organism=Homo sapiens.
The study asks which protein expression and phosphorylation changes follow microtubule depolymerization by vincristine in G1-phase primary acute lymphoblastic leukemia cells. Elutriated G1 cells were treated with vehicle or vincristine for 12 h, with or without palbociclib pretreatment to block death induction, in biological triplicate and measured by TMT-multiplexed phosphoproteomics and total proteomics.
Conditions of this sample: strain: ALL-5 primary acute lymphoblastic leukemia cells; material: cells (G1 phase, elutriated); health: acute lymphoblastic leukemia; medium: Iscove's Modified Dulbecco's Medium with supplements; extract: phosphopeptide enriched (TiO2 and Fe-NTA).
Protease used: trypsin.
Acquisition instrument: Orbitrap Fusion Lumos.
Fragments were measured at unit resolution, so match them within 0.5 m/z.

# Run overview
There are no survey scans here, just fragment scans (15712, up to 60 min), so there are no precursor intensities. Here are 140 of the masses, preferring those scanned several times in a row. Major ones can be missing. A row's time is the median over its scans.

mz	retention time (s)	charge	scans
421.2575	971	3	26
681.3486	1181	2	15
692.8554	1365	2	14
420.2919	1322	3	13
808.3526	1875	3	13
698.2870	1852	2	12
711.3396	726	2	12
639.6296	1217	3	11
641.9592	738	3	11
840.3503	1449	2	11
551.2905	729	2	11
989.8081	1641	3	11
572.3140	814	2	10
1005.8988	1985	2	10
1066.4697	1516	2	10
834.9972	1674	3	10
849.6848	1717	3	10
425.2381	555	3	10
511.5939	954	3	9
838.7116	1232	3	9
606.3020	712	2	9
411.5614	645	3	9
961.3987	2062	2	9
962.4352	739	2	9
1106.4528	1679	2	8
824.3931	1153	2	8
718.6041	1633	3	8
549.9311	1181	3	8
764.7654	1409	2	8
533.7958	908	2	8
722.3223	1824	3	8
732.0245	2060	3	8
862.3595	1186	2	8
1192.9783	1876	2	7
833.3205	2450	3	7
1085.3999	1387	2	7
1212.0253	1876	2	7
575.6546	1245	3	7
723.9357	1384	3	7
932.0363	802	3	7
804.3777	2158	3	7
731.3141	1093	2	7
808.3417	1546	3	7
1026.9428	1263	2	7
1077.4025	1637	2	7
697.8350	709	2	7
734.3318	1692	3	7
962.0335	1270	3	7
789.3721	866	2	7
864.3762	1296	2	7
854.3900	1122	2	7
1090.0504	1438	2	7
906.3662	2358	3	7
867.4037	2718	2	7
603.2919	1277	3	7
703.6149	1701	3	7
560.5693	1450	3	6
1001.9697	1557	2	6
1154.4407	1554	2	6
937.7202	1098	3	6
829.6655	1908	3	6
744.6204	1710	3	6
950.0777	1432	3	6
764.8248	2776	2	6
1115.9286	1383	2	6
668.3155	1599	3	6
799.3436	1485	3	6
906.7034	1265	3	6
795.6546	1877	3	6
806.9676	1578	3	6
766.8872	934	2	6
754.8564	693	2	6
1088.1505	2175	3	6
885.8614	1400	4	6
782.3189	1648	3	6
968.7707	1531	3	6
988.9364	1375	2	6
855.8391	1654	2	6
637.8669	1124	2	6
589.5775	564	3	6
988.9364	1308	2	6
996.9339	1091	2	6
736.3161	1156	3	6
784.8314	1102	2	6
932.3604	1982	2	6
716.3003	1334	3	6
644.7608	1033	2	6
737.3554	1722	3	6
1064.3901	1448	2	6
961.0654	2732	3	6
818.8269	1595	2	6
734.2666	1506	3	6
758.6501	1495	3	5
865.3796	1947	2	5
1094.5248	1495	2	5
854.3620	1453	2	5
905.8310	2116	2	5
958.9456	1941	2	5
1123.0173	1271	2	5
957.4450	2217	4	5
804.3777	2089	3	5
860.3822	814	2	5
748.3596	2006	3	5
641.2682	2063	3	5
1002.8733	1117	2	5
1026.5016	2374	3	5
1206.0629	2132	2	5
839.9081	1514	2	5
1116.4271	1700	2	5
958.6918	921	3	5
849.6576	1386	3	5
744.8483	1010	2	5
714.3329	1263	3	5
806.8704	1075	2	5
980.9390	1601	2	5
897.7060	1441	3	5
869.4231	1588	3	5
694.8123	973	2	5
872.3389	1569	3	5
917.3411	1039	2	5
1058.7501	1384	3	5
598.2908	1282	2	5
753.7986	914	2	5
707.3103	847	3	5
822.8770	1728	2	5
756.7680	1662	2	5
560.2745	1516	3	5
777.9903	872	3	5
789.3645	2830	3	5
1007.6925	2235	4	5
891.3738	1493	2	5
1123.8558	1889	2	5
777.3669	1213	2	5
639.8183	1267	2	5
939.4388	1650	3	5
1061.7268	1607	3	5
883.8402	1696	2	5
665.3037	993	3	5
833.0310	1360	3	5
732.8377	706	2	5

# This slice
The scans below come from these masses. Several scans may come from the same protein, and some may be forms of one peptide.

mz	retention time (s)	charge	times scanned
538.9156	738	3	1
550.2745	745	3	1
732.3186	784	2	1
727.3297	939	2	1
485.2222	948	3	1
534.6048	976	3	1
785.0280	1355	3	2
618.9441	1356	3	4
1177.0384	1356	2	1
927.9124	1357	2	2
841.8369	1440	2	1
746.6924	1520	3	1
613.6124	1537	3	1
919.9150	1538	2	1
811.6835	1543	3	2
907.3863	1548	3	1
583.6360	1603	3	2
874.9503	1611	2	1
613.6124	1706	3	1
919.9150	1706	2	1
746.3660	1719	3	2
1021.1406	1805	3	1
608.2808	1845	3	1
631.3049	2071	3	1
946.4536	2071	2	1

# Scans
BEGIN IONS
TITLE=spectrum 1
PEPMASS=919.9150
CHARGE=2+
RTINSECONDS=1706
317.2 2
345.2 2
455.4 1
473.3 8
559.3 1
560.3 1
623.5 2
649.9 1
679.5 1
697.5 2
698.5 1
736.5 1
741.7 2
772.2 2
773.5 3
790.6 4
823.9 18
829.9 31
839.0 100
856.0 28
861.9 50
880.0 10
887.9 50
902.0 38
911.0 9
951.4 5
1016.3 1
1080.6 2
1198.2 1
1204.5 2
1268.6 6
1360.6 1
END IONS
Top hit: [+229.1629]-SSS[+79.9663]STEQSLMM[+15.9949]GLR [40%]; else [+229.1629]-SSS[+79.9663]STEQSLM[+15.9949]MGLR [35%]; else [+229.1629]-SS[+79.9663]SSTEQSLMM[+15.9949]GLR [15%]
The doubt is over which residue is modified.
From: Zinc finger protein 687 (ZNF687, Q8N1G0)
Fragment assignments under the best match: 317.2 -> b1+ | 345.2 -> y3+ | 473.3 -> b3-H3PO4+ | 560.3 -> b4-H3PO4+ | 911.0 -> precursor-H2O++ | 951.4 -> y8+ | 1080.6 -> y9+ | 1268.6 -> y11+

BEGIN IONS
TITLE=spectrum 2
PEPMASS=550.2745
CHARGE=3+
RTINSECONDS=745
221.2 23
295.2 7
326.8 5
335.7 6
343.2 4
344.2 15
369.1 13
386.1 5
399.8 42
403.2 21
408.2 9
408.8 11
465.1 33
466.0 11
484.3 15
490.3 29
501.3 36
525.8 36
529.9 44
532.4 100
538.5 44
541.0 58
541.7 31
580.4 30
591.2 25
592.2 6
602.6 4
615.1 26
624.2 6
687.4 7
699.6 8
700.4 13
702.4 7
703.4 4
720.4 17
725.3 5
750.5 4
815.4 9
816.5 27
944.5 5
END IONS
Top hit: [+229.1629]-NNQTELETSNNR [99%]
From: Zinc finger and BTB domain-containing protein 11 (ZBTB11, O95625)
Fragment assignments: 344.2 -> b1+ | 386.1 -> y3-NH3+ | 403.2 -> y3+ | 408.2 -> y7-H2O++ | 465.1 -> b6++ | 490.3 -> y4+ | 529.9 -> b7++ | 532.4 -> y9++ | 580.4 -> b8++ | 591.2 -> y5+ | 592.2 -> y5+ 13C | 615.1 -> b9-H2O++ | 687.4 -> b4+ | 702.4 -> y6-H2O+ | 703.4 -> y6-H2O+ 13C | 720.4 -> y6+ | 815.4 -> y7-H2O+ | 816.5 -> b5+ | 944.5 -> y8-H2O+

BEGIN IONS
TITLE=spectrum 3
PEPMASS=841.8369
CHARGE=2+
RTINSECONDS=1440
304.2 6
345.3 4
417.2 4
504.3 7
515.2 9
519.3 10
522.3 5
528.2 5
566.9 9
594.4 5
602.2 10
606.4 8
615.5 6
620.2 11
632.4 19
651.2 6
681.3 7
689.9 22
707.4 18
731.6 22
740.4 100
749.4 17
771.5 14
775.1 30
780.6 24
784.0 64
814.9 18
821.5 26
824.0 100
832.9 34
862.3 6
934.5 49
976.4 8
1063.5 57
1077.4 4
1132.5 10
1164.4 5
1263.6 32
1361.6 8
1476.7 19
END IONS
Top hit: [+229.1629]-DSSSTNLES[+79.9663]MDTS [99%]
From: Cullin-associated NEDD8-dissociated protein 1 (CAND1, Q86VP6)
Fragment assignments: 304.2 -> y3-H2O+ | 345.3 -> b1+ | 519.3 -> b3+ | 522.3 -> y5-H3PO4+ | 602.2 -> y5-H2O+ | 606.4 -> b4+ | 620.2 -> y5+ | 651.2 -> y6-H3PO4+ | 707.4 -> b5+ | 740.4 -> b12-H3PO4++ | 749.4 -> y6+ | 821.5 -> b6+ | 832.9 -> precursor-H2O++ | 862.3 -> y7+ | 934.5 -> b7+ | 976.4 -> y8+ | 1063.5 -> b8+ | 1077.4 -> y9+ | 1132.5 -> b9-H3PO4+ | 1164.4 -> y10+ | 1263.6 -> b10-H3PO4+ | 1361.6 -> b10+ | 1476.7 -> b11+

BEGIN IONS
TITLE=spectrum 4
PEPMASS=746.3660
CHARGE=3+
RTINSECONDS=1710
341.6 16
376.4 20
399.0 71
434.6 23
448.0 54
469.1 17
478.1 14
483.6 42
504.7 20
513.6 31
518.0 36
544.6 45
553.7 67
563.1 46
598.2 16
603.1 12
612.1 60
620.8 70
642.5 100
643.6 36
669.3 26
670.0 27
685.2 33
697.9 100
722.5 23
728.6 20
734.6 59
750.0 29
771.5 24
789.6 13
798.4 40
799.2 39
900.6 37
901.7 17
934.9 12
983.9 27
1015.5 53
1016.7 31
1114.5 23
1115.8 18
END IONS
Top hit: [+229.1629]-RLS[+79.9663]LDASAVDEEPC[+57.0215]LPR [98%]
From: Rho guanine nucleotide exchange factor 18 (ARHGEF18, Q6ZSZ5)
Fragment assignments: 341.6 -> b4-H3PO4++ | 399.0 -> b5-H3PO4++ | 434.6 -> b6-H3PO4++ | 448.0 -> b5++ | 478.1 -> b7-H3PO4++ | 483.6 -> b6++ | 513.6 -> b8-H3PO4++ | 603.1 -> b9-H2O++ | 612.1 -> b9++ | 642.5 -> y5+ | 643.6 -> y5+ 13C | 669.3 -> b10++ | 685.2 -> b11-H3PO4++ | 771.5 -> y6+ | 789.6 -> b12-H2O++ | 798.4 -> b12++ | 900.6 -> y7+ | 901.7 -> y7+ 13C | 934.9 -> b15-H3PO4++ | 983.9 -> b15++ | 1015.5 -> y8+ | 1114.5 -> y9+

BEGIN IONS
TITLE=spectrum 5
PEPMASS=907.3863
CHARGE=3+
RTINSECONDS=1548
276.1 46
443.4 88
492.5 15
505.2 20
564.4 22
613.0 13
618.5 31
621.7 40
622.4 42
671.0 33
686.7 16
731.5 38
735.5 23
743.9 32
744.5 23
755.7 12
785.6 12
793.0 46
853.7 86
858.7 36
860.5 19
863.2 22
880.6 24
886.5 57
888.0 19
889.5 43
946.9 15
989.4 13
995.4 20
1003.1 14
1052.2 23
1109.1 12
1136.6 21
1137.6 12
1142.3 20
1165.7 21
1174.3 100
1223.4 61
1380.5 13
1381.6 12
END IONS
Top hit: [+229.1629]-REEGS[+79.9663]DIEDEDM[+15.9949]EELLNDTR [99%]
From: ATP-dependent RNA helicase DDX55 (DDX55, Q8NHQ9)
Fragment assignments: 276.1 -> y2+ | 443.4 -> b6-H3PO4++ | 492.5 -> b6++ | 505.2 -> y4+ | 564.4 -> b8-H3PO4++ | 618.5 -> y5+ | 621.7 -> b9-H3PO4++ | 671.0 -> b9++ | 686.7 -> b10-H3PO4++ | 731.5 -> y6+ | 735.5 -> b10++ | 743.9 -> b11-H3PO4++ | 793.0 -> b11++ | 860.5 -> y7+ | 989.4 -> y8+ | 995.4 -> b14++ | 1003.1 -> b15-H3PO4++ | 1052.2 -> b15++ | 1136.6 -> y9+ | 1137.6 -> y9+ 13C | 1165.7 -> b17++ | 1174.3 -> b18-H3PO4++ | 1223.4 -> b18++ | 1380.5 -> y11+ | 1381.6 -> y11+ 13C

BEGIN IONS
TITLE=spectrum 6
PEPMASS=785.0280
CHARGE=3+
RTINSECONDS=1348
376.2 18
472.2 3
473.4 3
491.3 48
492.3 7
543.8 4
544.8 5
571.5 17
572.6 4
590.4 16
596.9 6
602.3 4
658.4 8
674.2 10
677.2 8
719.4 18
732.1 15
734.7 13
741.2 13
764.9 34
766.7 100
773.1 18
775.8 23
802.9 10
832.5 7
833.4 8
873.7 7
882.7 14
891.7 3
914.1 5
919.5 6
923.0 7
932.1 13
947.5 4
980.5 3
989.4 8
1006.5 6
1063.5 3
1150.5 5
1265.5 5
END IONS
Top hit: [+229.1629]-ELVSSSSSGSDSDS[+79.9663]EVDK[+229.1629] [55%]; else [+229.1629]-ELVSSSSSGSDS[+79.9663]DSEVDK[+229.1629] [40%]
The doubt is over which residue is modified.
From: Activated RNA polymerase II transcriptional coactivator p15 (SUB1, P53999)
Fragment assignments under the best match: 376.2 -> y1+ | 472.2 -> b2+ | 491.3 -> y2+ | 492.3 -> y2+ 13C | 544.8 -> y7++ | 571.5 -> b3+ | 572.6 -> b3+ 13C | 590.4 -> y3+ | 596.9 -> y9-H3PO4++ | 602.3 -> y8++ | 658.4 -> b4+ | 674.2 -> y10++ | 719.4 -> y4+ | 734.7 -> b13++ | 832.5 -> b6+ | 833.4 -> b15-H3PO4++ | 919.5 -> b7+ | 923.0 -> b16-H2O++ | 932.1 -> b16++ | 980.5 -> b17-H2O++ | 1006.5 -> b8+ | 1063.5 -> b9+ | 1150.5 -> b10+ | 1265.5 -> b11+

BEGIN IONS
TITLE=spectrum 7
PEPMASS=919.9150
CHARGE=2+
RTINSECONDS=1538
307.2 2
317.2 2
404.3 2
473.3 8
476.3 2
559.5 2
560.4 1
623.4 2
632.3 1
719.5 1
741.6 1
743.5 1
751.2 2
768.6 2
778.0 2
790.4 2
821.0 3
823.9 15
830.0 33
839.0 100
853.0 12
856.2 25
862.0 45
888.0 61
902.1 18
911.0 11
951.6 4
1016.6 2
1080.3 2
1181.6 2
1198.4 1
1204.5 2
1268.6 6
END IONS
Top hit: [+229.1629]-SSS[+79.9663]STEQSLM[+15.9949]MGLR [70%]; else [+229.1629]-SSS[+79.9663]STEQSLMM[+15.9949]GLR [15%]; else [+229.1629]-SS[+79.9663]SSTEQSLM[+15.9949]MGLR [5%]
The doubt is over which residue is modified.
From: Zinc finger protein 687 (ZNF687, Q8N1G0)
Fragment assignments under the best match: 317.2 -> b1+ | 404.3 -> b2+ | 473.3 -> b3-H3PO4+ | 560.4 -> b4-H3PO4+ | 623.4 -> y5+ | 790.4 -> b6-H3PO4+ | 911.0 -> precursor-H2O++ | 951.6 -> y8+ | 1016.6 -> b7+ | 1268.6 -> y11+

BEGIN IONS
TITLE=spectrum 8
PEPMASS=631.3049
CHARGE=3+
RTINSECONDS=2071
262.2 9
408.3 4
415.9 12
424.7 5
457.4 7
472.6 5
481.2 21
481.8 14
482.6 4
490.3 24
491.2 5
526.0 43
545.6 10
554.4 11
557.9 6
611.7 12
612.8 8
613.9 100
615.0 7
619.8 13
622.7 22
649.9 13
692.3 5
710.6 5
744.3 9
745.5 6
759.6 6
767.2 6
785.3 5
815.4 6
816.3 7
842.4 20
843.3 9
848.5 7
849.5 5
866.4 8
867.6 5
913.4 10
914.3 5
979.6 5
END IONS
Top hit: [+229.1629]-DSLFSSLAGSQDLS[+79.9663]R [55%]; else [+229.1629]-DSLFSSLAGS[+79.9663]QDLSR [40%]
The doubt is over which residue is modified.
From: Rho guanine nucleotide exchange factor 18 (ARHGEF18, Q6ZSZ5)
Fragment assignments under the best match: 408.3 -> y8-H3PO4++ | 457.4 -> y8++ | 481.2 -> b7-H2O++ | 490.3 -> b7++ | 526.0 -> b8++ | 545.6 -> b9-H2O++ or b3+ | 554.4 -> b9++ | 692.3 -> b4+ | 710.6 -> b12-H2O++ | 744.3 -> y7-H3PO4+ | 785.3 -> y6+ | 815.4 -> y8-H3PO4+ | 842.4 -> y7+ | 843.3 -> y7+ 13C | 848.5 -> b6-H2O+ | 866.4 -> b6+ | 867.6 -> b6+ 13C | 913.4 -> y8+ | 914.3 -> y8+ 13C | 979.6 -> b7+

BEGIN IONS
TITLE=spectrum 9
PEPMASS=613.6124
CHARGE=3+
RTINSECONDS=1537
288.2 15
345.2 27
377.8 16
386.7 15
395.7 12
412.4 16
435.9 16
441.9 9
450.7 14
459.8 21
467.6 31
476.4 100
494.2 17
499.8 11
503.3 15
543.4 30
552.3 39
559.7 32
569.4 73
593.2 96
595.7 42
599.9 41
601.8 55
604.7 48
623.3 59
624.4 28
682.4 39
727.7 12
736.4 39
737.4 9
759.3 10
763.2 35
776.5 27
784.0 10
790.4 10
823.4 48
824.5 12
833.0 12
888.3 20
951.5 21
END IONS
Top hit: [+229.1629]-SSS[+79.9663]STEQSLM[+15.9949]MGLR [25%]; else [+229.1629]-SS[+79.9663]SSTEQSLM[+15.9949]MGLR [25%]; else [+229.1629]-SSSS[+79.9663]TEQSLM[+15.9949]MGLR [20%]; else [+229.1629]-S[+79.9663]SSSTEQSLM[+15.9949]MGLR [20%]
The doubt is over which residue is modified.
From: Zinc finger protein 687 (ZNF687, Q8N1G0)
Fragment assignments under the best match: 288.2 -> y2+ | 345.2 -> y3+ | 412.4 -> y7++ | 459.8 -> b7-H3PO4++ | 476.4 -> y8++ | 499.8 -> b7-H2O++ | 503.3 -> b8-H3PO4++ | 543.4 -> b8-H2O++ | 552.3 -> b8++ | 559.7 -> b9-H3PO4++ | 599.9 -> b9-H2O++ | 623.3 -> y5+ | 624.4 -> y5+ 13C | 682.4 -> b10++ | 727.7 -> b12-H3PO4++ | 736.4 -> y6+ | 737.4 -> y6+ 13C | 759.3 -> b5+ | 776.5 -> b12++ | 784.0 -> b13-H3PO4++ | 790.4 -> b6-H3PO4+ | 823.4 -> y7+ | 824.5 -> y7+ 13C | 833.0 -> b13++ | 888.3 -> b6+ | 951.5 -> y8+

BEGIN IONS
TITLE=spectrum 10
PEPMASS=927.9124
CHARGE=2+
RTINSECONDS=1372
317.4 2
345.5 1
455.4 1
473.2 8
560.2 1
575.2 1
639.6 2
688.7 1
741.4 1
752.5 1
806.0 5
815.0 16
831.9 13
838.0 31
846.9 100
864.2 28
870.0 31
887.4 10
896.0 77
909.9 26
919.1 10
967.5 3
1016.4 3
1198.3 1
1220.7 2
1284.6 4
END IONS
Top hit: [+229.1629]-SSS[+79.9663]STEQSLM[+15.9949]M[+15.9949]GLR [55%]; else [+229.1629]-SS[+79.9663]SSTEQSLM[+15.9949]M[+15.9949]GLR [25%]; else [+229.1629]-S[+79.9663]SSSTEQSLM[+15.9949]M[+15.9949]GLR [5%]
The doubt is over which residue is modified.
From: Zinc finger protein 687 (ZNF687, Q8N1G0)
Fragment assignments under the best match: 473.2 -> b3-H3PO4+ | 560.2 -> b4-H3PO4+ | 741.4 -> b5-H2O+ | 752.5 -> y6+ | 919.1 -> precursor-H2O++ | 967.5 -> y8+ | 1016.4 -> b7+ | 1284.6 -> y11+

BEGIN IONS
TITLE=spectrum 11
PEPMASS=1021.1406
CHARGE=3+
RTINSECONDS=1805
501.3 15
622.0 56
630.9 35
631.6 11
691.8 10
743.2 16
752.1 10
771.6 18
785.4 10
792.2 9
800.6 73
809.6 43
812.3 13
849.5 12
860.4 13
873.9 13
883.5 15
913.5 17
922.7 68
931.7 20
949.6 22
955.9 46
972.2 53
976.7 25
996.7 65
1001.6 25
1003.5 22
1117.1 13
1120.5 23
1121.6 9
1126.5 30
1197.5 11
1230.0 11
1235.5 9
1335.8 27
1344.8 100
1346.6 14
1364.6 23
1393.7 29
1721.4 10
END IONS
Top hit: [+229.1629]-K[+229.1629]REEGS[+79.9663]DIEDEDMEELLNDTR [99%]
From: ATP-dependent RNA helicase DDX55 (DDX55, Q8NHQ9)
Fragment assignments: 501.3 -> b4++ | 622.0 -> b7-H3PO4++ | 691.8 -> b13+++ | 743.2 -> b9-H3PO4++ | 792.2 -> b9++ | 800.6 -> b10-H3PO4++ | 849.5 -> b10++ | 860.4 -> y7+ | 922.7 -> b12-H3PO4++ | 1001.6 -> b4+ | 1117.1 -> b15-H3PO4++ | 1120.5 -> y9+ | 1121.6 -> y9+ 13C | 1235.5 -> y10+ | 1344.8 -> b19-H3PO4++ | 1346.6 -> y11-H2O+ | 1364.6 -> y11+ | 1393.7 -> b19++

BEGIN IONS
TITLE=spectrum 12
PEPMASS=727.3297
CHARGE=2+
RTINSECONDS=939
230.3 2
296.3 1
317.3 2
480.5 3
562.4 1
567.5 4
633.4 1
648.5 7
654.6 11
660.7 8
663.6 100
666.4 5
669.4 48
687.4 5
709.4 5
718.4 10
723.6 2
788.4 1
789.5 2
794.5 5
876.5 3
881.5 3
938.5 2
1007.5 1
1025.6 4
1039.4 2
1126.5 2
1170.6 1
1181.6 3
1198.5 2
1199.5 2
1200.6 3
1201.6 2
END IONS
Top hit: [+229.1629]-SYSVGASGSSS[+79.9663]R [45%]; else [+229.1629]-SYSVGASGSS[+79.9663]SR [45%]; else [+229.1629]-SYSVGASGS[+79.9663]SSR [10%]
The doubt is over which residue is modified.
From: Cleavage and polyadenylation specificity factor subunit 7 (CPSF7, Q8N684)
Fragment assignments under the best match: 317.3 -> b1+ | 480.5 -> b2+ | 562.4 -> y6-H3PO4+ | 567.5 -> b3+ | 633.4 -> y7-H3PO4+ | 648.5 -> b4-H2O+ | 666.4 -> b4+ | 718.4 -> precursor-H2O++ | 723.6 -> b5+ | 789.5 -> y9-H3PO4+ | 794.5 -> b6+ | 876.5 -> y10-H3PO4+ | 881.5 -> b7+ | 1025.6 -> b9+ | 1039.4 -> y11-H3PO4+ | 1181.6 -> b11-H3PO4+

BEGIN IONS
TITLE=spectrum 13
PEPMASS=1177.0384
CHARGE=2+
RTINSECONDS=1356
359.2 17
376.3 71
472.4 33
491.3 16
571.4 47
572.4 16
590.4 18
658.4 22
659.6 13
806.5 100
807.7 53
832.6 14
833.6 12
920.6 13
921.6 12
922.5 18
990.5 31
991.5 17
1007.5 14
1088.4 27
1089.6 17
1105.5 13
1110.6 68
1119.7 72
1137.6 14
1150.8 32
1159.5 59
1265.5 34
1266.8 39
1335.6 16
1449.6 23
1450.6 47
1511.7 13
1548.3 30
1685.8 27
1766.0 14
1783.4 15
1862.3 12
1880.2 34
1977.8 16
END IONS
Top hit: [+229.1629]-ELVSSSSSGSDS[+79.9663]DSEVDK[+229.1629] [95%]
From: Activated RNA polymerase II transcriptional coactivator p15 (SUB1, P53999)
Fragment assignments: 359.2 -> b1+ | 376.3 -> y1+ | 472.4 -> b2+ | 491.3 -> y2+ | 571.4 -> b3+ | 590.4 -> y3+ | 658.4 -> b4+ | 806.5 -> y5+ | 807.7 -> y5+ 13C | 832.6 -> b6+ | 990.5 -> y7-H3PO4+ | 991.5 -> y7-H3PO4+ 13C | 1088.4 -> y7+ | 1105.5 -> y8-H3PO4+ | 1150.8 -> b10+ | 1265.5 -> b11+ | 1449.6 -> b13-H3PO4+ | 1977.8 -> b17+

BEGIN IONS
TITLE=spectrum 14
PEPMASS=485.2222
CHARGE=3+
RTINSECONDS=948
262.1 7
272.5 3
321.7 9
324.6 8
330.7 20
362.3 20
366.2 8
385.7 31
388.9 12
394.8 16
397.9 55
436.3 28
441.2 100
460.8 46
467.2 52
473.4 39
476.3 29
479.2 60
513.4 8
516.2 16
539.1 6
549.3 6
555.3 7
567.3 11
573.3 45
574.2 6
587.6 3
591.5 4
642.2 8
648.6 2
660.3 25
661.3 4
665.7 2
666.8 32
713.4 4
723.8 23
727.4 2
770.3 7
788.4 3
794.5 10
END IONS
Top hit: [+229.1629]-SYSVGASGSS[+79.9663]SR [65%]; else [+229.1629]-SYSVGASGSSS[+79.9663]R [20%]; else [+229.1629]-SYSVGASGS[+79.9663]SSR [10%]
The doubt is over which residue is modified.
From: Cleavage and polyadenylation specificity factor subunit 7 (CPSF7, Q8N684)
Fragment assignments under the best match: 262.1 -> y2+ | 321.7 -> y6-H2O++ | 330.7 -> y6++ | 362.3 -> b5++ | 366.2 -> y7++ | 388.9 -> b6-H2O++ | 394.8 -> y8++ | 397.9 -> b6++ | 441.2 -> b7++ | 460.8 -> b8-H2O++ | 513.4 -> b9++ | 516.2 -> y4+ | 549.3 -> b3-H2O+ | 555.3 -> y5-H2O+ | 567.3 -> b3+ | 573.3 -> y5+ | 574.2 -> y5+ 13C | 591.5 -> b11-H3PO4++ | 642.2 -> y6-H2O+ | 660.3 -> y6+ | 661.3 -> y6+ 13C | 713.4 -> y7-H2O+ | 770.3 -> y8-H2O+ | 788.4 -> y8+ | 794.5 -> b6+

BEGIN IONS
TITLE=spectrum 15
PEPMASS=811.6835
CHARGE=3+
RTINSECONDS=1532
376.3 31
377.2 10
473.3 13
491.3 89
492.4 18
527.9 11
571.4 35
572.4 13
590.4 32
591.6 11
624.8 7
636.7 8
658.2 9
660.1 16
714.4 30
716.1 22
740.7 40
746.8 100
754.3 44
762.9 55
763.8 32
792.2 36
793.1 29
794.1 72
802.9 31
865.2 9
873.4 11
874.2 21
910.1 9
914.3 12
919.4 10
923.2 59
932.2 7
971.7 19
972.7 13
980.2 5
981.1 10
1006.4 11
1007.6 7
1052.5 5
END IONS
Top hit: [+229.1629]-ELVSSSSSGS[+79.9663]DSDS[+79.9663]EVDK[+229.1629] [30%]; else [+229.1629]-ELVSSSSSGSDS[+79.9663]DS[+79.9663]EVDK[+229.1629] [20%]; else [+229.1629]-ELVSSSSSGS[+79.9663]DS[+79.9663]DSEVDK[+229.1629] [15%]
The doubt is over which residue is modified.
From: Activated RNA polymerase II transcriptional coactivator p15 (SUB1, P53999), if the peptide is right
Fragment assignments under the best match: 376.3 -> y1+ | 377.2 -> y1+ 13C | 473.3 -> y2-H2O+ | 491.3 -> y2+ | 492.4 -> y2+ 13C | 571.4 -> b3+ | 572.4 -> b3+ 13C | 590.4 -> y3+ | 624.8 -> b11-H3PO4++ | 636.7 -> y9-H3PO4++ | 658.2 -> b4+ | 714.4 -> y10++ | 873.4 -> b15-H3PO4++ | 919.4 -> b7+ | 971.7 -> b16++ | 980.2 -> b17-H3PO4++ | 1006.4 -> b8+

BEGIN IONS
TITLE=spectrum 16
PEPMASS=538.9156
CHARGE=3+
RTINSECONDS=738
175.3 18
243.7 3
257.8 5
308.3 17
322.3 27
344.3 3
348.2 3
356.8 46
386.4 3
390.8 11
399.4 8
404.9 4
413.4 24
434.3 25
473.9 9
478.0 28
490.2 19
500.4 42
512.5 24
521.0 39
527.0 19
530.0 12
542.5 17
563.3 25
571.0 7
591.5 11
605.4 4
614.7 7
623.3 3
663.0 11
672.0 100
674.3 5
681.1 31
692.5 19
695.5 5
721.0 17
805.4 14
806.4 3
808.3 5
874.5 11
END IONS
Top hit: [+229.1629]-RQES[+79.9663]LEEGSDR [99%]
From: Rho guanine nucleotide exchange factor 18 (ARHGEF18, Q6ZSZ5)
Fragment assignments: 175.3 -> y1+ | 257.8 -> b2++ | 322.3 -> b3++ | 356.8 -> b4-H3PO4++ | 386.4 -> b1+ | 413.4 -> b5-H3PO4++ | 434.3 -> y4+ | 478.0 -> b6-H3PO4++ or y8-H2O++ | 527.0 -> b6++ | 542.5 -> b7-H3PO4++ or y9-H2O++ | 563.3 -> y5+ | 571.0 -> b8-H3PO4++ | 591.5 -> b7++ | 672.0 -> b10-H3PO4++ | 674.3 -> y6-H2O+ | 721.0 -> b10++ | 805.4 -> y7+ | 806.4 -> y7+ 13C | 874.5 -> y8-H3PO4+

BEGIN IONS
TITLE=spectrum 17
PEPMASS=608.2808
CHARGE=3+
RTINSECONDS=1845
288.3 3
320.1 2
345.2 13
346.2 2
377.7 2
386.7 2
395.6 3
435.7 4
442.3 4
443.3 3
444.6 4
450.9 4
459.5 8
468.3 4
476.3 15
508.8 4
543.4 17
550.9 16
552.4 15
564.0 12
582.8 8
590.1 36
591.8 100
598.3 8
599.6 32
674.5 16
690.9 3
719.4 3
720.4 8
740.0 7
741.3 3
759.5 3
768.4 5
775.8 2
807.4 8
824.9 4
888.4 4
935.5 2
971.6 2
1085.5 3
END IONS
Top hit: [+229.1629]-SS[+79.9663]SSTEQSLMMGLR [30%]; else [+229.1629]-SSS[+79.9663]STEQSLMMGLR [25%]; else [+229.1629]-SSSS[+79.9663]TEQSLMMGLR [20%]; else [+229.1629]-S[+79.9663]SSSTEQSLMMGLR [15%]
The doubt is over which residue is modified.
From: Zinc finger protein 687 (ZNF687, Q8N1G0)
Fragment assignments under the best match: 288.3 -> y2+ | 345.2 -> y3+ | 459.5 -> y8-H2O++ or b7-H3PO4++ | 468.3 -> y8++ | 476.3 -> y4+ | 508.8 -> b7++ | 543.4 -> b8-H2O++ or a3+ | 552.4 -> b8++ | 599.6 -> b9-H2O++ | 674.5 -> b10++ | 690.9 -> b11-H3PO4++ | 719.4 -> b12-H3PO4++ | 720.4 -> y6+ | 740.0 -> b11++ | 741.3 -> b5-H2O+ | 768.4 -> b12++ | 775.8 -> b13-H3PO4++ | 807.4 -> y7+ | 824.9 -> b13++ | 888.4 -> b6+ | 935.5 -> y8+ | 1085.5 -> b8-H2O+

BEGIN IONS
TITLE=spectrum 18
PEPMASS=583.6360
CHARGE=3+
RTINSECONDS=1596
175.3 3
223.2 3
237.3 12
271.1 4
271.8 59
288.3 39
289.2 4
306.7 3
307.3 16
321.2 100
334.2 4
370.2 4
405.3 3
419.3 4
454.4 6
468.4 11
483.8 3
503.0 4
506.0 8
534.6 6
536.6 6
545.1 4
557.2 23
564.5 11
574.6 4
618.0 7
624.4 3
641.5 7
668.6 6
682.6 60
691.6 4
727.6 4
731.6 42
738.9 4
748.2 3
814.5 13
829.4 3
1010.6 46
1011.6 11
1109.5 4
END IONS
Top hit: [+229.1629]-SRS[+79.9663]VPVSFYEIR [80%]; else [+229.1629]-S[+79.9663]RSVPVSFYEIR [15%]
The doubt is over which residue is modified.
From: Rho guanine nucleotide exchange factor 18 (ARHGEF18, Q6ZSZ5)
Fragment assignments under the best match: 175.3 -> y1+ | 237.3 -> b2++ | 271.8 -> b3-H3PO4++ | 288.3 -> y2+ | 419.3 -> b6-H3PO4++ | 468.4 -> b6++ | 503.0 -> b7-H2O++ | 506.0 -> y8++ | 536.6 -> b8-H3PO4++ | 618.0 -> b9-H3PO4++ | 641.5 -> b4-H3PO4+ | 682.6 -> b10-H3PO4++ | 727.6 -> y5+ | 731.6 -> b10++ | 738.9 -> b11-H3PO4++ | 814.5 -> y6+ | 1010.6 -> y8+ | 1011.6 -> y8+ 13C

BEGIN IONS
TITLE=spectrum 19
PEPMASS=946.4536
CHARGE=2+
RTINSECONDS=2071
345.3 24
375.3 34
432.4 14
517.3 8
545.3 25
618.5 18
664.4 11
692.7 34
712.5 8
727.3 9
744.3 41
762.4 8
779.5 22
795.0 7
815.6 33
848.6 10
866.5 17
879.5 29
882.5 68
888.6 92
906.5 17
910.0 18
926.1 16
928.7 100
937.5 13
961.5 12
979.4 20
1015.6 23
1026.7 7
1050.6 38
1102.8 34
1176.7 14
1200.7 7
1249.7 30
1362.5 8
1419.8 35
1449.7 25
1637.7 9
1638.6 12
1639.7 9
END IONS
Top hit: [+229.1629]-DSLFSSLAGS[+79.9663]QDLSR [98%]
From: Rho guanine nucleotide exchange factor 18 (ARHGEF18, Q6ZSZ5)
Fragment assignments: 345.3 -> b1+ | 375.3 -> y3+ | 432.4 -> b2+ | 517.3 -> a3+ | 545.3 -> b3+ | 618.5 -> y5+ | 664.4 -> a4+ | 692.7 -> b4+ | 744.3 -> y7-H3PO4+ | 762.4 -> b5-NH3+ | 779.5 -> b5+ | 815.6 -> y8-H3PO4+ | 848.6 -> b6-H2O+ | 866.5 -> b6+ | 928.7 -> y9-H3PO4+ | 937.5 -> precursor-H2O++ | 961.5 -> b7-H2O+ | 979.4 -> b7+ | 1015.6 -> y10-H3PO4+ | 1026.7 -> y9+ | 1050.6 -> b8+ | 1102.8 -> y11-H3PO4+ | 1176.7 -> b10-H3PO4+ | 1200.7 -> y11+ | 1249.7 -> y12-H3PO4+ | 1362.5 -> y13-H3PO4+ | 1419.8 -> b12-H3PO4+ | 1449.7 -> y14-H3PO4+

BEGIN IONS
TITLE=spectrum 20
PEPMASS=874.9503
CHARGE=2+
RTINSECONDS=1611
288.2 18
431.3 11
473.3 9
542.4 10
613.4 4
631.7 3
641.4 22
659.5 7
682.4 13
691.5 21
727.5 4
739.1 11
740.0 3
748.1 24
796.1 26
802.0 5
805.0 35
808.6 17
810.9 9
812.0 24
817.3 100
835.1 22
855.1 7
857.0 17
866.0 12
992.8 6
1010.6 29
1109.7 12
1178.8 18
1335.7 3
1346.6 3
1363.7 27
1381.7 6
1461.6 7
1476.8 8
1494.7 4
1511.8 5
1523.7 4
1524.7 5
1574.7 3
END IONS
Top hit: [+229.1629]-SRSVPVS[+79.9663]FYEIR [65%]; else [+229.1629]-SRS[+79.9663]VPVSFYEIR [30%]
The doubt is over which residue is modified.
From: Rho guanine nucleotide exchange factor 18 (ARHGEF18, Q6ZSZ5)
Fragment assignments under the best match: 288.2 -> y2+ | 473.3 -> b2+ | 542.4 -> b3-H2O+ | 641.4 -> b4-H2O+ | 659.5 -> b4+ | 682.4 -> b10-H3PO4++ | 727.5 -> y5+ | 739.1 -> b11-H3PO4++ | 866.0 -> precursor-H2O++ | 1178.8 -> y10-H3PO4+ | 1363.7 -> b10-H3PO4+ | 1461.6 -> b10+ | 1476.8 -> b11-H3PO4+ | 1574.7 -> b11+

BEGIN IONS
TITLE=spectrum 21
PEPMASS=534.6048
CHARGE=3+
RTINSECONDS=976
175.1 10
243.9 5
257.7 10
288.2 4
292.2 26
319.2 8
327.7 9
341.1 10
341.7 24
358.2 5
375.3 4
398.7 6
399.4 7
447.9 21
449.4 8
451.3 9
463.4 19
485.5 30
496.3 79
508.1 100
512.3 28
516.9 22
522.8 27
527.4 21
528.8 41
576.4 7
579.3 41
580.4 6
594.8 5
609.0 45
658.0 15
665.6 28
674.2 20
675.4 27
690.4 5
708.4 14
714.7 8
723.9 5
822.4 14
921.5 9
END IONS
Top hit: [+229.1629]-QRS[+79.9663]VNEGAYIR [99%]
From: Zinc finger and BTB domain-containing protein 11 (ZBTB11, O95625)
Fragment assignments: 175.1 -> y1+ | 257.7 -> b2++ | 288.2 -> y2+ | 292.2 -> b3-H3PO4++ | 341.1 -> b3++ | 358.2 -> b1+ | 398.7 -> b5-H3PO4++ | 447.9 -> b5++ | 451.3 -> y3+ | 463.4 -> b6-H3PO4++ | 512.3 -> b6++ | 527.4 -> b8-H3PO4++ | 528.8 -> precursor-H2O+++ | 576.4 -> b8++ | 579.3 -> y5+ | 580.4 -> y5+ 13C | 609.0 -> b9-H3PO4++ | 658.0 -> b9++ | 665.6 -> b10-H3PO4++ | 690.4 -> y6-H2O+ | 708.4 -> y6+ | 714.7 -> b10++ | 822.4 -> y7+ | 921.5 -> y8+

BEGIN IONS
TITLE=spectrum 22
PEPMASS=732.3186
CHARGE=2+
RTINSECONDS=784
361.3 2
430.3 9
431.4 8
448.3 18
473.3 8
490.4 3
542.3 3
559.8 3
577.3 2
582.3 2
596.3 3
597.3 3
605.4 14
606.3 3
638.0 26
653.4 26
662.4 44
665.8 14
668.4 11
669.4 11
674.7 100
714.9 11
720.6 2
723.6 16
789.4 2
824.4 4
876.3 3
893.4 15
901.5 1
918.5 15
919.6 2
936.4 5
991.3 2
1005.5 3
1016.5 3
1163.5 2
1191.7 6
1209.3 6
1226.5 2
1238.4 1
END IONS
Top hit: [+229.1629]-SRS[+79.9663]C[+57.0215]SESWR [75%]; else [+229.1629]-SRSC[+57.0215]S[+79.9663]ESWR [20%]
The doubt is over which residue is modified.
From: Rho guanine nucleotide exchange factor 18 (ARHGEF18, Q6ZSZ5)
Fragment assignments under the best match: 361.3 -> y2+ | 430.3 -> y3-H2O+ | 448.3 -> y3+ | 473.3 -> b2+ | 542.3 -> b3-H3PO4+ | 596.3 -> b8-H3PO4++ | 723.6 -> precursor-H2O++ | 789.4 -> b5-H3PO4+ | 824.4 -> y6+ | 893.4 -> y7-H3PO4+ | 918.5 -> b6-H3PO4+ | 919.6 -> b6-H3PO4+ 13C | 1005.5 -> b7-H3PO4+ | 1016.5 -> b6+ | 1191.7 -> b8-H3PO4+

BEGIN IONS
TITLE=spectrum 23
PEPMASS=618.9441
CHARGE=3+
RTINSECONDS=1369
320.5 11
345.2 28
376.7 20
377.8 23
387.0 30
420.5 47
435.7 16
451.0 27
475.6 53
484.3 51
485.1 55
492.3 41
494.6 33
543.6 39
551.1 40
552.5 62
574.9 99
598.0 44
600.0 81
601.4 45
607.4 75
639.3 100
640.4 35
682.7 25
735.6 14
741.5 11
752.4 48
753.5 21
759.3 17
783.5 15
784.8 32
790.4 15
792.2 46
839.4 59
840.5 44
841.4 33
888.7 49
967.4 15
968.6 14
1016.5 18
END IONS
Top hit: [+229.1629]-SSS[+79.9663]STEQSLM[+15.9949]M[+15.9949]GLR [50%]; else [+229.1629]-SS[+79.9663]SSTEQSLM[+15.9949]M[+15.9949]GLR [30%]; else [+229.1629]-SSSS[+79.9663]TEQSLM[+15.9949]M[+15.9949]GLR [10%]; else [+229.1629]-S[+79.9663]SSSTEQSLM[+15.9949]M[+15.9949]GLR [10%]
The doubt is over which residue is modified.
From: Zinc finger protein 687 (ZNF687, Q8N1G0)
Fragment assignments under the best match: 345.2 -> y3+ | 376.7 -> y6++ | 420.5 -> y7++ | 484.3 -> y8++ | 492.3 -> y4+ | 552.5 -> b8++ | 639.3 -> y5+ | 640.4 -> y5+ 13C | 682.7 -> b10++ | 735.6 -> b12-H3PO4++ | 752.4 -> y6+ | 753.5 -> y6+ 13C | 759.3 -> b5+ | 784.8 -> b12++ | 790.4 -> b6-H3PO4+ | 792.2 -> b13-H3PO4++ | 839.4 -> y7+ | 967.4 -> y8+ | 1016.5 -> b7+

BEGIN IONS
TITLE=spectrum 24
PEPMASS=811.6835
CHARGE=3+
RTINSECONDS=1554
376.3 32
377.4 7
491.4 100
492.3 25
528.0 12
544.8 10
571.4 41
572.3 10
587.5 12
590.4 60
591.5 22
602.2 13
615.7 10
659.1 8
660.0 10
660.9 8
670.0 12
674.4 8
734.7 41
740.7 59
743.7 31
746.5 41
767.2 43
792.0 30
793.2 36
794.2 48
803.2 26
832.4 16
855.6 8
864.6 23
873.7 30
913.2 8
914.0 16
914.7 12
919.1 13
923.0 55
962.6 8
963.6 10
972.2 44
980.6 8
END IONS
Top hit: [+229.1629]-ELVSSSSS[+79.9663]GSDSDS[+79.9663]EVDK[+229.1629] [15%]; else [+229.1629]-ELVSSSSS[+79.9663]GSDS[+79.9663]DSEVDK[+229.1629] [15%]; else [+229.1629]-ELVSSSS[+79.9663]SGSDSDS[+79.9663]EVDK[+229.1629] [10%]; else [+229.1629]-ELVSSSS[+79.9663]SGSDS[+79.9663]DSEVDK[+229.1629] [10%]
The doubt is over which residue is modified.
From: Activated RNA polymerase II transcriptional coactivator p15 (SUB1, P53999), if the peptide is right
Fragment assignments under the best match: 376.3 -> y1+ | 377.4 -> y1+ 13C | 491.4 -> y2+ | 492.3 -> y2+ 13C | 544.8 -> y7++ | 571.4 -> b3+ | 590.4 -> y3+ | 591.5 -> y3+ 13C | 615.7 -> b10++ | 674.4 -> y10++ | 832.4 -> b6+ | 972.2 -> b16++ | 980.6 -> b17-H3PO4++

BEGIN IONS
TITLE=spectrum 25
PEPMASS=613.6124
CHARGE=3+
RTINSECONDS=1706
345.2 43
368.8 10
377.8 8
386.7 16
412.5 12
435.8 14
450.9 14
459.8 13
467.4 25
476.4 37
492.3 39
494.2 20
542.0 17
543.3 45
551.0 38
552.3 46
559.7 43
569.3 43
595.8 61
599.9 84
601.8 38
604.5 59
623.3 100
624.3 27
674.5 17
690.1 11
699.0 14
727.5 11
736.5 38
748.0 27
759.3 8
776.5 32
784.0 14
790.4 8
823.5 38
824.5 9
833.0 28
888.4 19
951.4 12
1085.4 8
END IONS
Top hit: [+229.1629]-SSS[+79.9663]STEQSLMM[+15.9949]GLR [35%]; else [+229.1629]-SS[+79.9663]SSTEQSLMM[+15.9949]GLR [35%]; else [+229.1629]-S[+79.9663]SSSTEQSLMM[+15.9949]GLR [15%]; else [+229.1629]-SSSS[+79.9663]TEQSLMM[+15.9949]GLR [10%]
The doubt is over which residue is modified.
From: Zinc finger protein 687 (ZNF687, Q8N1G0)
Fragment assignments under the best match: 345.2 -> y3+ | 368.8 -> y6++ | 412.5 -> y7++ | 459.8 -> b7-H3PO4++ | 467.4 -> y8-H2O++ | 476.4 -> y8++ | 492.3 -> y4+ | 543.3 -> a3+ | 552.3 -> b8++ | 599.9 -> b9-H2O++ | 623.3 -> y5+ | 624.3 -> y5+ 13C | 674.5 -> b10++ | 699.0 -> b11-H3PO4++ | 727.5 -> b12-H3PO4++ | 736.5 -> y6+ | 748.0 -> b11++ | 759.3 -> b5+ | 776.5 -> b12++ | 784.0 -> b13-H3PO4++ | 790.4 -> b6-H3PO4+ | 823.5 -> y7+ | 824.5 -> y7+ 13C | 833.0 -> b13++ | 888.4 -> b6+ | 951.4 -> y8+

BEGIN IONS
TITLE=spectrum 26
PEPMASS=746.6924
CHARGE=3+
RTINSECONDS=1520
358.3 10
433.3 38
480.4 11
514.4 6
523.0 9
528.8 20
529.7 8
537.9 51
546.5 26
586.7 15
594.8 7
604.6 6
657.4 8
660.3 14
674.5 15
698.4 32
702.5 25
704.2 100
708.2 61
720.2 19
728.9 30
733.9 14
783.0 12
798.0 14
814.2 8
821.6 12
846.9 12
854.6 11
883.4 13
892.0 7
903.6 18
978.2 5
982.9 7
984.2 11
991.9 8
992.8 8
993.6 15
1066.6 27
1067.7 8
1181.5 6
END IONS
Top hit: [+229.1629]-QSS[+79.9663]SSRDDNMFQIGK[+229.1629] [45%]; else [+229.1629]-QS[+79.9663]SSSRDDNMFQIGK[+229.1629] [25%]; else [+229.1629]-QSSSS[+79.9663]RDDNMFQIGK[+229.1629] [15%]; else [+229.1629]-QSSS[+79.9663]SRDDNMFQIGK[+229.1629] [10%]
The doubt is over which residue is modified.
From: Activated RNA polymerase II transcriptional coactivator p15 (SUB1, P53999)
Fragment assignments under the best match: 358.3 -> b1+ | 433.3 -> y2+ | 480.4 -> b7-H3PO4++ | 514.4 -> b3-H3PO4+ | 537.9 -> b8-H3PO4++ | 546.5 -> y3+ | 586.7 -> b8++ | 594.8 -> b9-H3PO4++ | 657.4 -> y4-NH3+ | 660.3 -> b10-H3PO4++ | 674.5 -> y4+ | 733.9 -> b11-H3PO4++ | 783.0 -> b11++ | 798.0 -> b12-H3PO4++ | 814.2 -> y12++ | 821.6 -> y5+ | 846.9 -> b12++ | 854.6 -> b13-H3PO4++ | 892.0 -> y14-H3PO4++ | 903.6 -> b13++ | 1066.6 -> y7+ | 1067.7 -> y7+ 13C | 1181.5 -> y8+

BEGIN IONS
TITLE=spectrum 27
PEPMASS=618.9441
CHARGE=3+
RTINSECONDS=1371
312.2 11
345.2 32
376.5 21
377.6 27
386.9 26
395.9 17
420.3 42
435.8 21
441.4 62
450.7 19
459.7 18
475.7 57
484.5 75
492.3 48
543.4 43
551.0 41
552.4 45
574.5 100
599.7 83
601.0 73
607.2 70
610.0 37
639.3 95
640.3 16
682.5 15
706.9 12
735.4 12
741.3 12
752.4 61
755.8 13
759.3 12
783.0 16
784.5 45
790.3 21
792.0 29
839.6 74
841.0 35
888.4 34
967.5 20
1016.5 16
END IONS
Top hit: [+229.1629]-SS[+79.9663]SSTEQSLM[+15.9949]M[+15.9949]GLR [40%]; else [+229.1629]-SSS[+79.9663]STEQSLM[+15.9949]M[+15.9949]GLR [40%]; else [+229.1629]-S[+79.9663]SSSTEQSLM[+15.9949]M[+15.9949]GLR [10%]; else [+229.1629]-SSSS[+79.9663]TEQSLM[+15.9949]M[+15.9949]GLR [5%]
The doubt is over which residue is modified.
From: Zinc finger protein 687 (ZNF687, Q8N1G0)
Fragment assignments under the best match: 345.2 -> y3+ | 395.9 -> b6-H3PO4++ | 420.3 -> y7++ | 459.7 -> b7-H3PO4++ | 484.5 -> y8++ | 492.3 -> y4+ | 543.4 -> b8-H2O++ or a3+ | 552.4 -> b8++ | 599.7 -> y10++ or b9-H2O++ | 639.3 -> y5+ | 640.3 -> y5+ 13C | 682.5 -> b10++ | 706.9 -> b11-H3PO4++ | 735.4 -> b12-H3PO4++ or y6-NH3+ | 741.3 -> b5-H2O+ | 752.4 -> y6+ | 755.8 -> b11++ | 759.3 -> b5+ | 784.5 -> b12++ | 790.3 -> b6-H3PO4+ | 792.0 -> b13-H3PO4++ | 841.0 -> b13++ | 888.4 -> b6+ | 967.5 -> y8+ | 1016.5 -> b7+

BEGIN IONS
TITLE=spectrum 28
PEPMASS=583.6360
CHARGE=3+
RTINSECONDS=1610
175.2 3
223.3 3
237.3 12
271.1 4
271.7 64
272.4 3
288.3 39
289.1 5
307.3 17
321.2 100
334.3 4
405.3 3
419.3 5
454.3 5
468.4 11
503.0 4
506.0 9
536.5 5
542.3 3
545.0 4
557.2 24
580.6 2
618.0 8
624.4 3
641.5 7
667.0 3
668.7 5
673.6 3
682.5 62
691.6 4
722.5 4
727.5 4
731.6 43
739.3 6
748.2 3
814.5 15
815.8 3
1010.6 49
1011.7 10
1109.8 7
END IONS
Top hit: [+229.1629]-SRS[+79.9663]VPVSFYEIR [85%]; else [+229.1629]-S[+79.9663]RSVPVSFYEIR [15%]
The doubt is over which residue is modified.
From: Rho guanine nucleotide exchange factor 18 (ARHGEF18, Q6ZSZ5)
Fragment assignments under the best match: 175.2 -> y1+ | 237.3 -> b2++ | 271.7 -> b3-H3PO4++ | 288.3 -> y2+ | 419.3 -> b6-H3PO4++ | 468.4 -> b6++ | 503.0 -> b7-H2O++ | 506.0 -> y8++ | 536.5 -> b8-H3PO4++ | 542.3 -> b3-H3PO4+ | 618.0 -> b9-H3PO4++ | 641.5 -> b4-H3PO4+ | 667.0 -> b9++ | 682.5 -> b10-H3PO4++ | 727.5 -> y5+ | 731.6 -> b10++ | 814.5 -> y6+ | 1010.6 -> y8+ | 1011.7 -> y8+ 13C | 1109.8 -> y9+

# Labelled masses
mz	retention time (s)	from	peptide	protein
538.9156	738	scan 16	[+229.1629]-RQES[+79.9663]LEEGSDR	ARHGEF18
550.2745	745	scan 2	[+229.1629]-NNQTELETSNNR	ZBTB11
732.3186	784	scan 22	[+229.1629]-SRS[+79.9663]C[+57.0215]SESWR (site uncertain)	ARHGEF18
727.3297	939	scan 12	[+229.1629]-SYSVGASGSSS[+79.9663]R (site uncertain)	CPSF7
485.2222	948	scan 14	[+229.1629]-SYSVGASGSS[+79.9663]SR (site uncertain)	CPSF7
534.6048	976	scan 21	[+229.1629]-QRS[+79.9663]VNEGAYIR	ZBTB11
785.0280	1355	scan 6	[+229.1629]-ELVSSSSSGSDSDS[+79.9663]EVDK[+229.1629] (site uncertain)	SUB1
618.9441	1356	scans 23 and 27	[+229.1629]-SSS[+79.9663]STEQSLM[+15.9949]M[+15.9949]GLR (site uncertain)	ZNF687
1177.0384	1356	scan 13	[+229.1629]-ELVSSSSSGSDS[+79.9663]DSEVDK[+229.1629]	SUB1
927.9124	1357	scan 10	[+229.1629]-SSS[+79.9663]STEQSLM[+15.9949]M[+15.9949]GLR (site uncertain)	ZNF687
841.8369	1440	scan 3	[+229.1629]-DSSSTNLES[+79.9663]MDTS	CAND1
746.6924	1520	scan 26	[+229.1629]-QSS[+79.9663]SSRDDNMFQIGK[+229.1629] (site uncertain)	SUB1
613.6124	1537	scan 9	[+229.1629]-SSS[+79.9663]STEQSLM[+15.9949]MGLR (site uncertain)	ZNF687
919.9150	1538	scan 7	[+229.1629]-SSS[+79.9663]STEQSLM[+15.9949]MGLR (site uncertain)	ZNF687
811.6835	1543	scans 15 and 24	[+229.1629]-ELVSSSSSGS[+79.9663]DSDS[+79.9663]EVDK[+229.1629] (only a guess)	SUB1, if the peptide is right
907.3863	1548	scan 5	[+229.1629]-REEGS[+79.9663]DIEDEDM[+15.9949]EELLNDTR	DDX55
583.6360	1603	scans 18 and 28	[+229.1629]-SRS[+79.9663]VPVSFYEIR (site uncertain)	ARHGEF18
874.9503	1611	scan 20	[+229.1629]-SRSVPVS[+79.9663]FYEIR (site uncertain)	ARHGEF18
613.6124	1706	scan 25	[+229.1629]-SSS[+79.9663]STEQSLMM[+15.9949]GLR (site uncertain)	ZNF687
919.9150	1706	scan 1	[+229.1629]-SSS[+79.9663]STEQSLMM[+15.9949]GLR (site uncertain)	ZNF687
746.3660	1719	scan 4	[+229.1629]-RLS[+79.9663]LDASAVDEEPC[+57.0215]LPR	ARHGEF18
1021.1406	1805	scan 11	[+229.1629]-K[+229.1629]REEGS[+79.9663]DIEDEDMEELLNDTR	DDX55
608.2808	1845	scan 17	[+229.1629]-SS[+79.9663]SSTEQSLMMGLR (site uncertain)	ZNF687
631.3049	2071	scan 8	[+229.1629]-DSLFSSLAGSQDLS[+79.9663]R (site uncertain)	ARHGEF18
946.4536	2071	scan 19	[+229.1629]-DSLFSSLAGS[+79.9663]QDLSR	ARHGEF18

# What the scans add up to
- Scans 2 and 21: 2 peptides of Zinc finger and BTB domain-containing protein 11 (ZBTB11, O95625). These scans cover residues 418-429 and 509-519 of its 1053 residues.
- Scans 4, 8, 16, 18, 19, 20, 22 and 28: 5 peptides of Rho guanine nucleotide exchange factor 18 (ARHGEF18, Q6ZSZ5). These scans cover residues 62-76, 83-108, 153-164 and 513-523 of its 1361 residues.
- Scans 5 and 11: 2 peptides of ATP-dependent RNA helicase DDX55 (DDX55, Q8NHQ9). These scans cover residues 539-559 of its 600 residues.
- Scans 6, 13 and 26: 2 peptides of Activated RNA polymerase II transcriptional coactivator p15 (SUB1, P53999). These scans cover residues 6-23 and 54-68 of its 127 residues. Scans 15 and 24 may belong here too.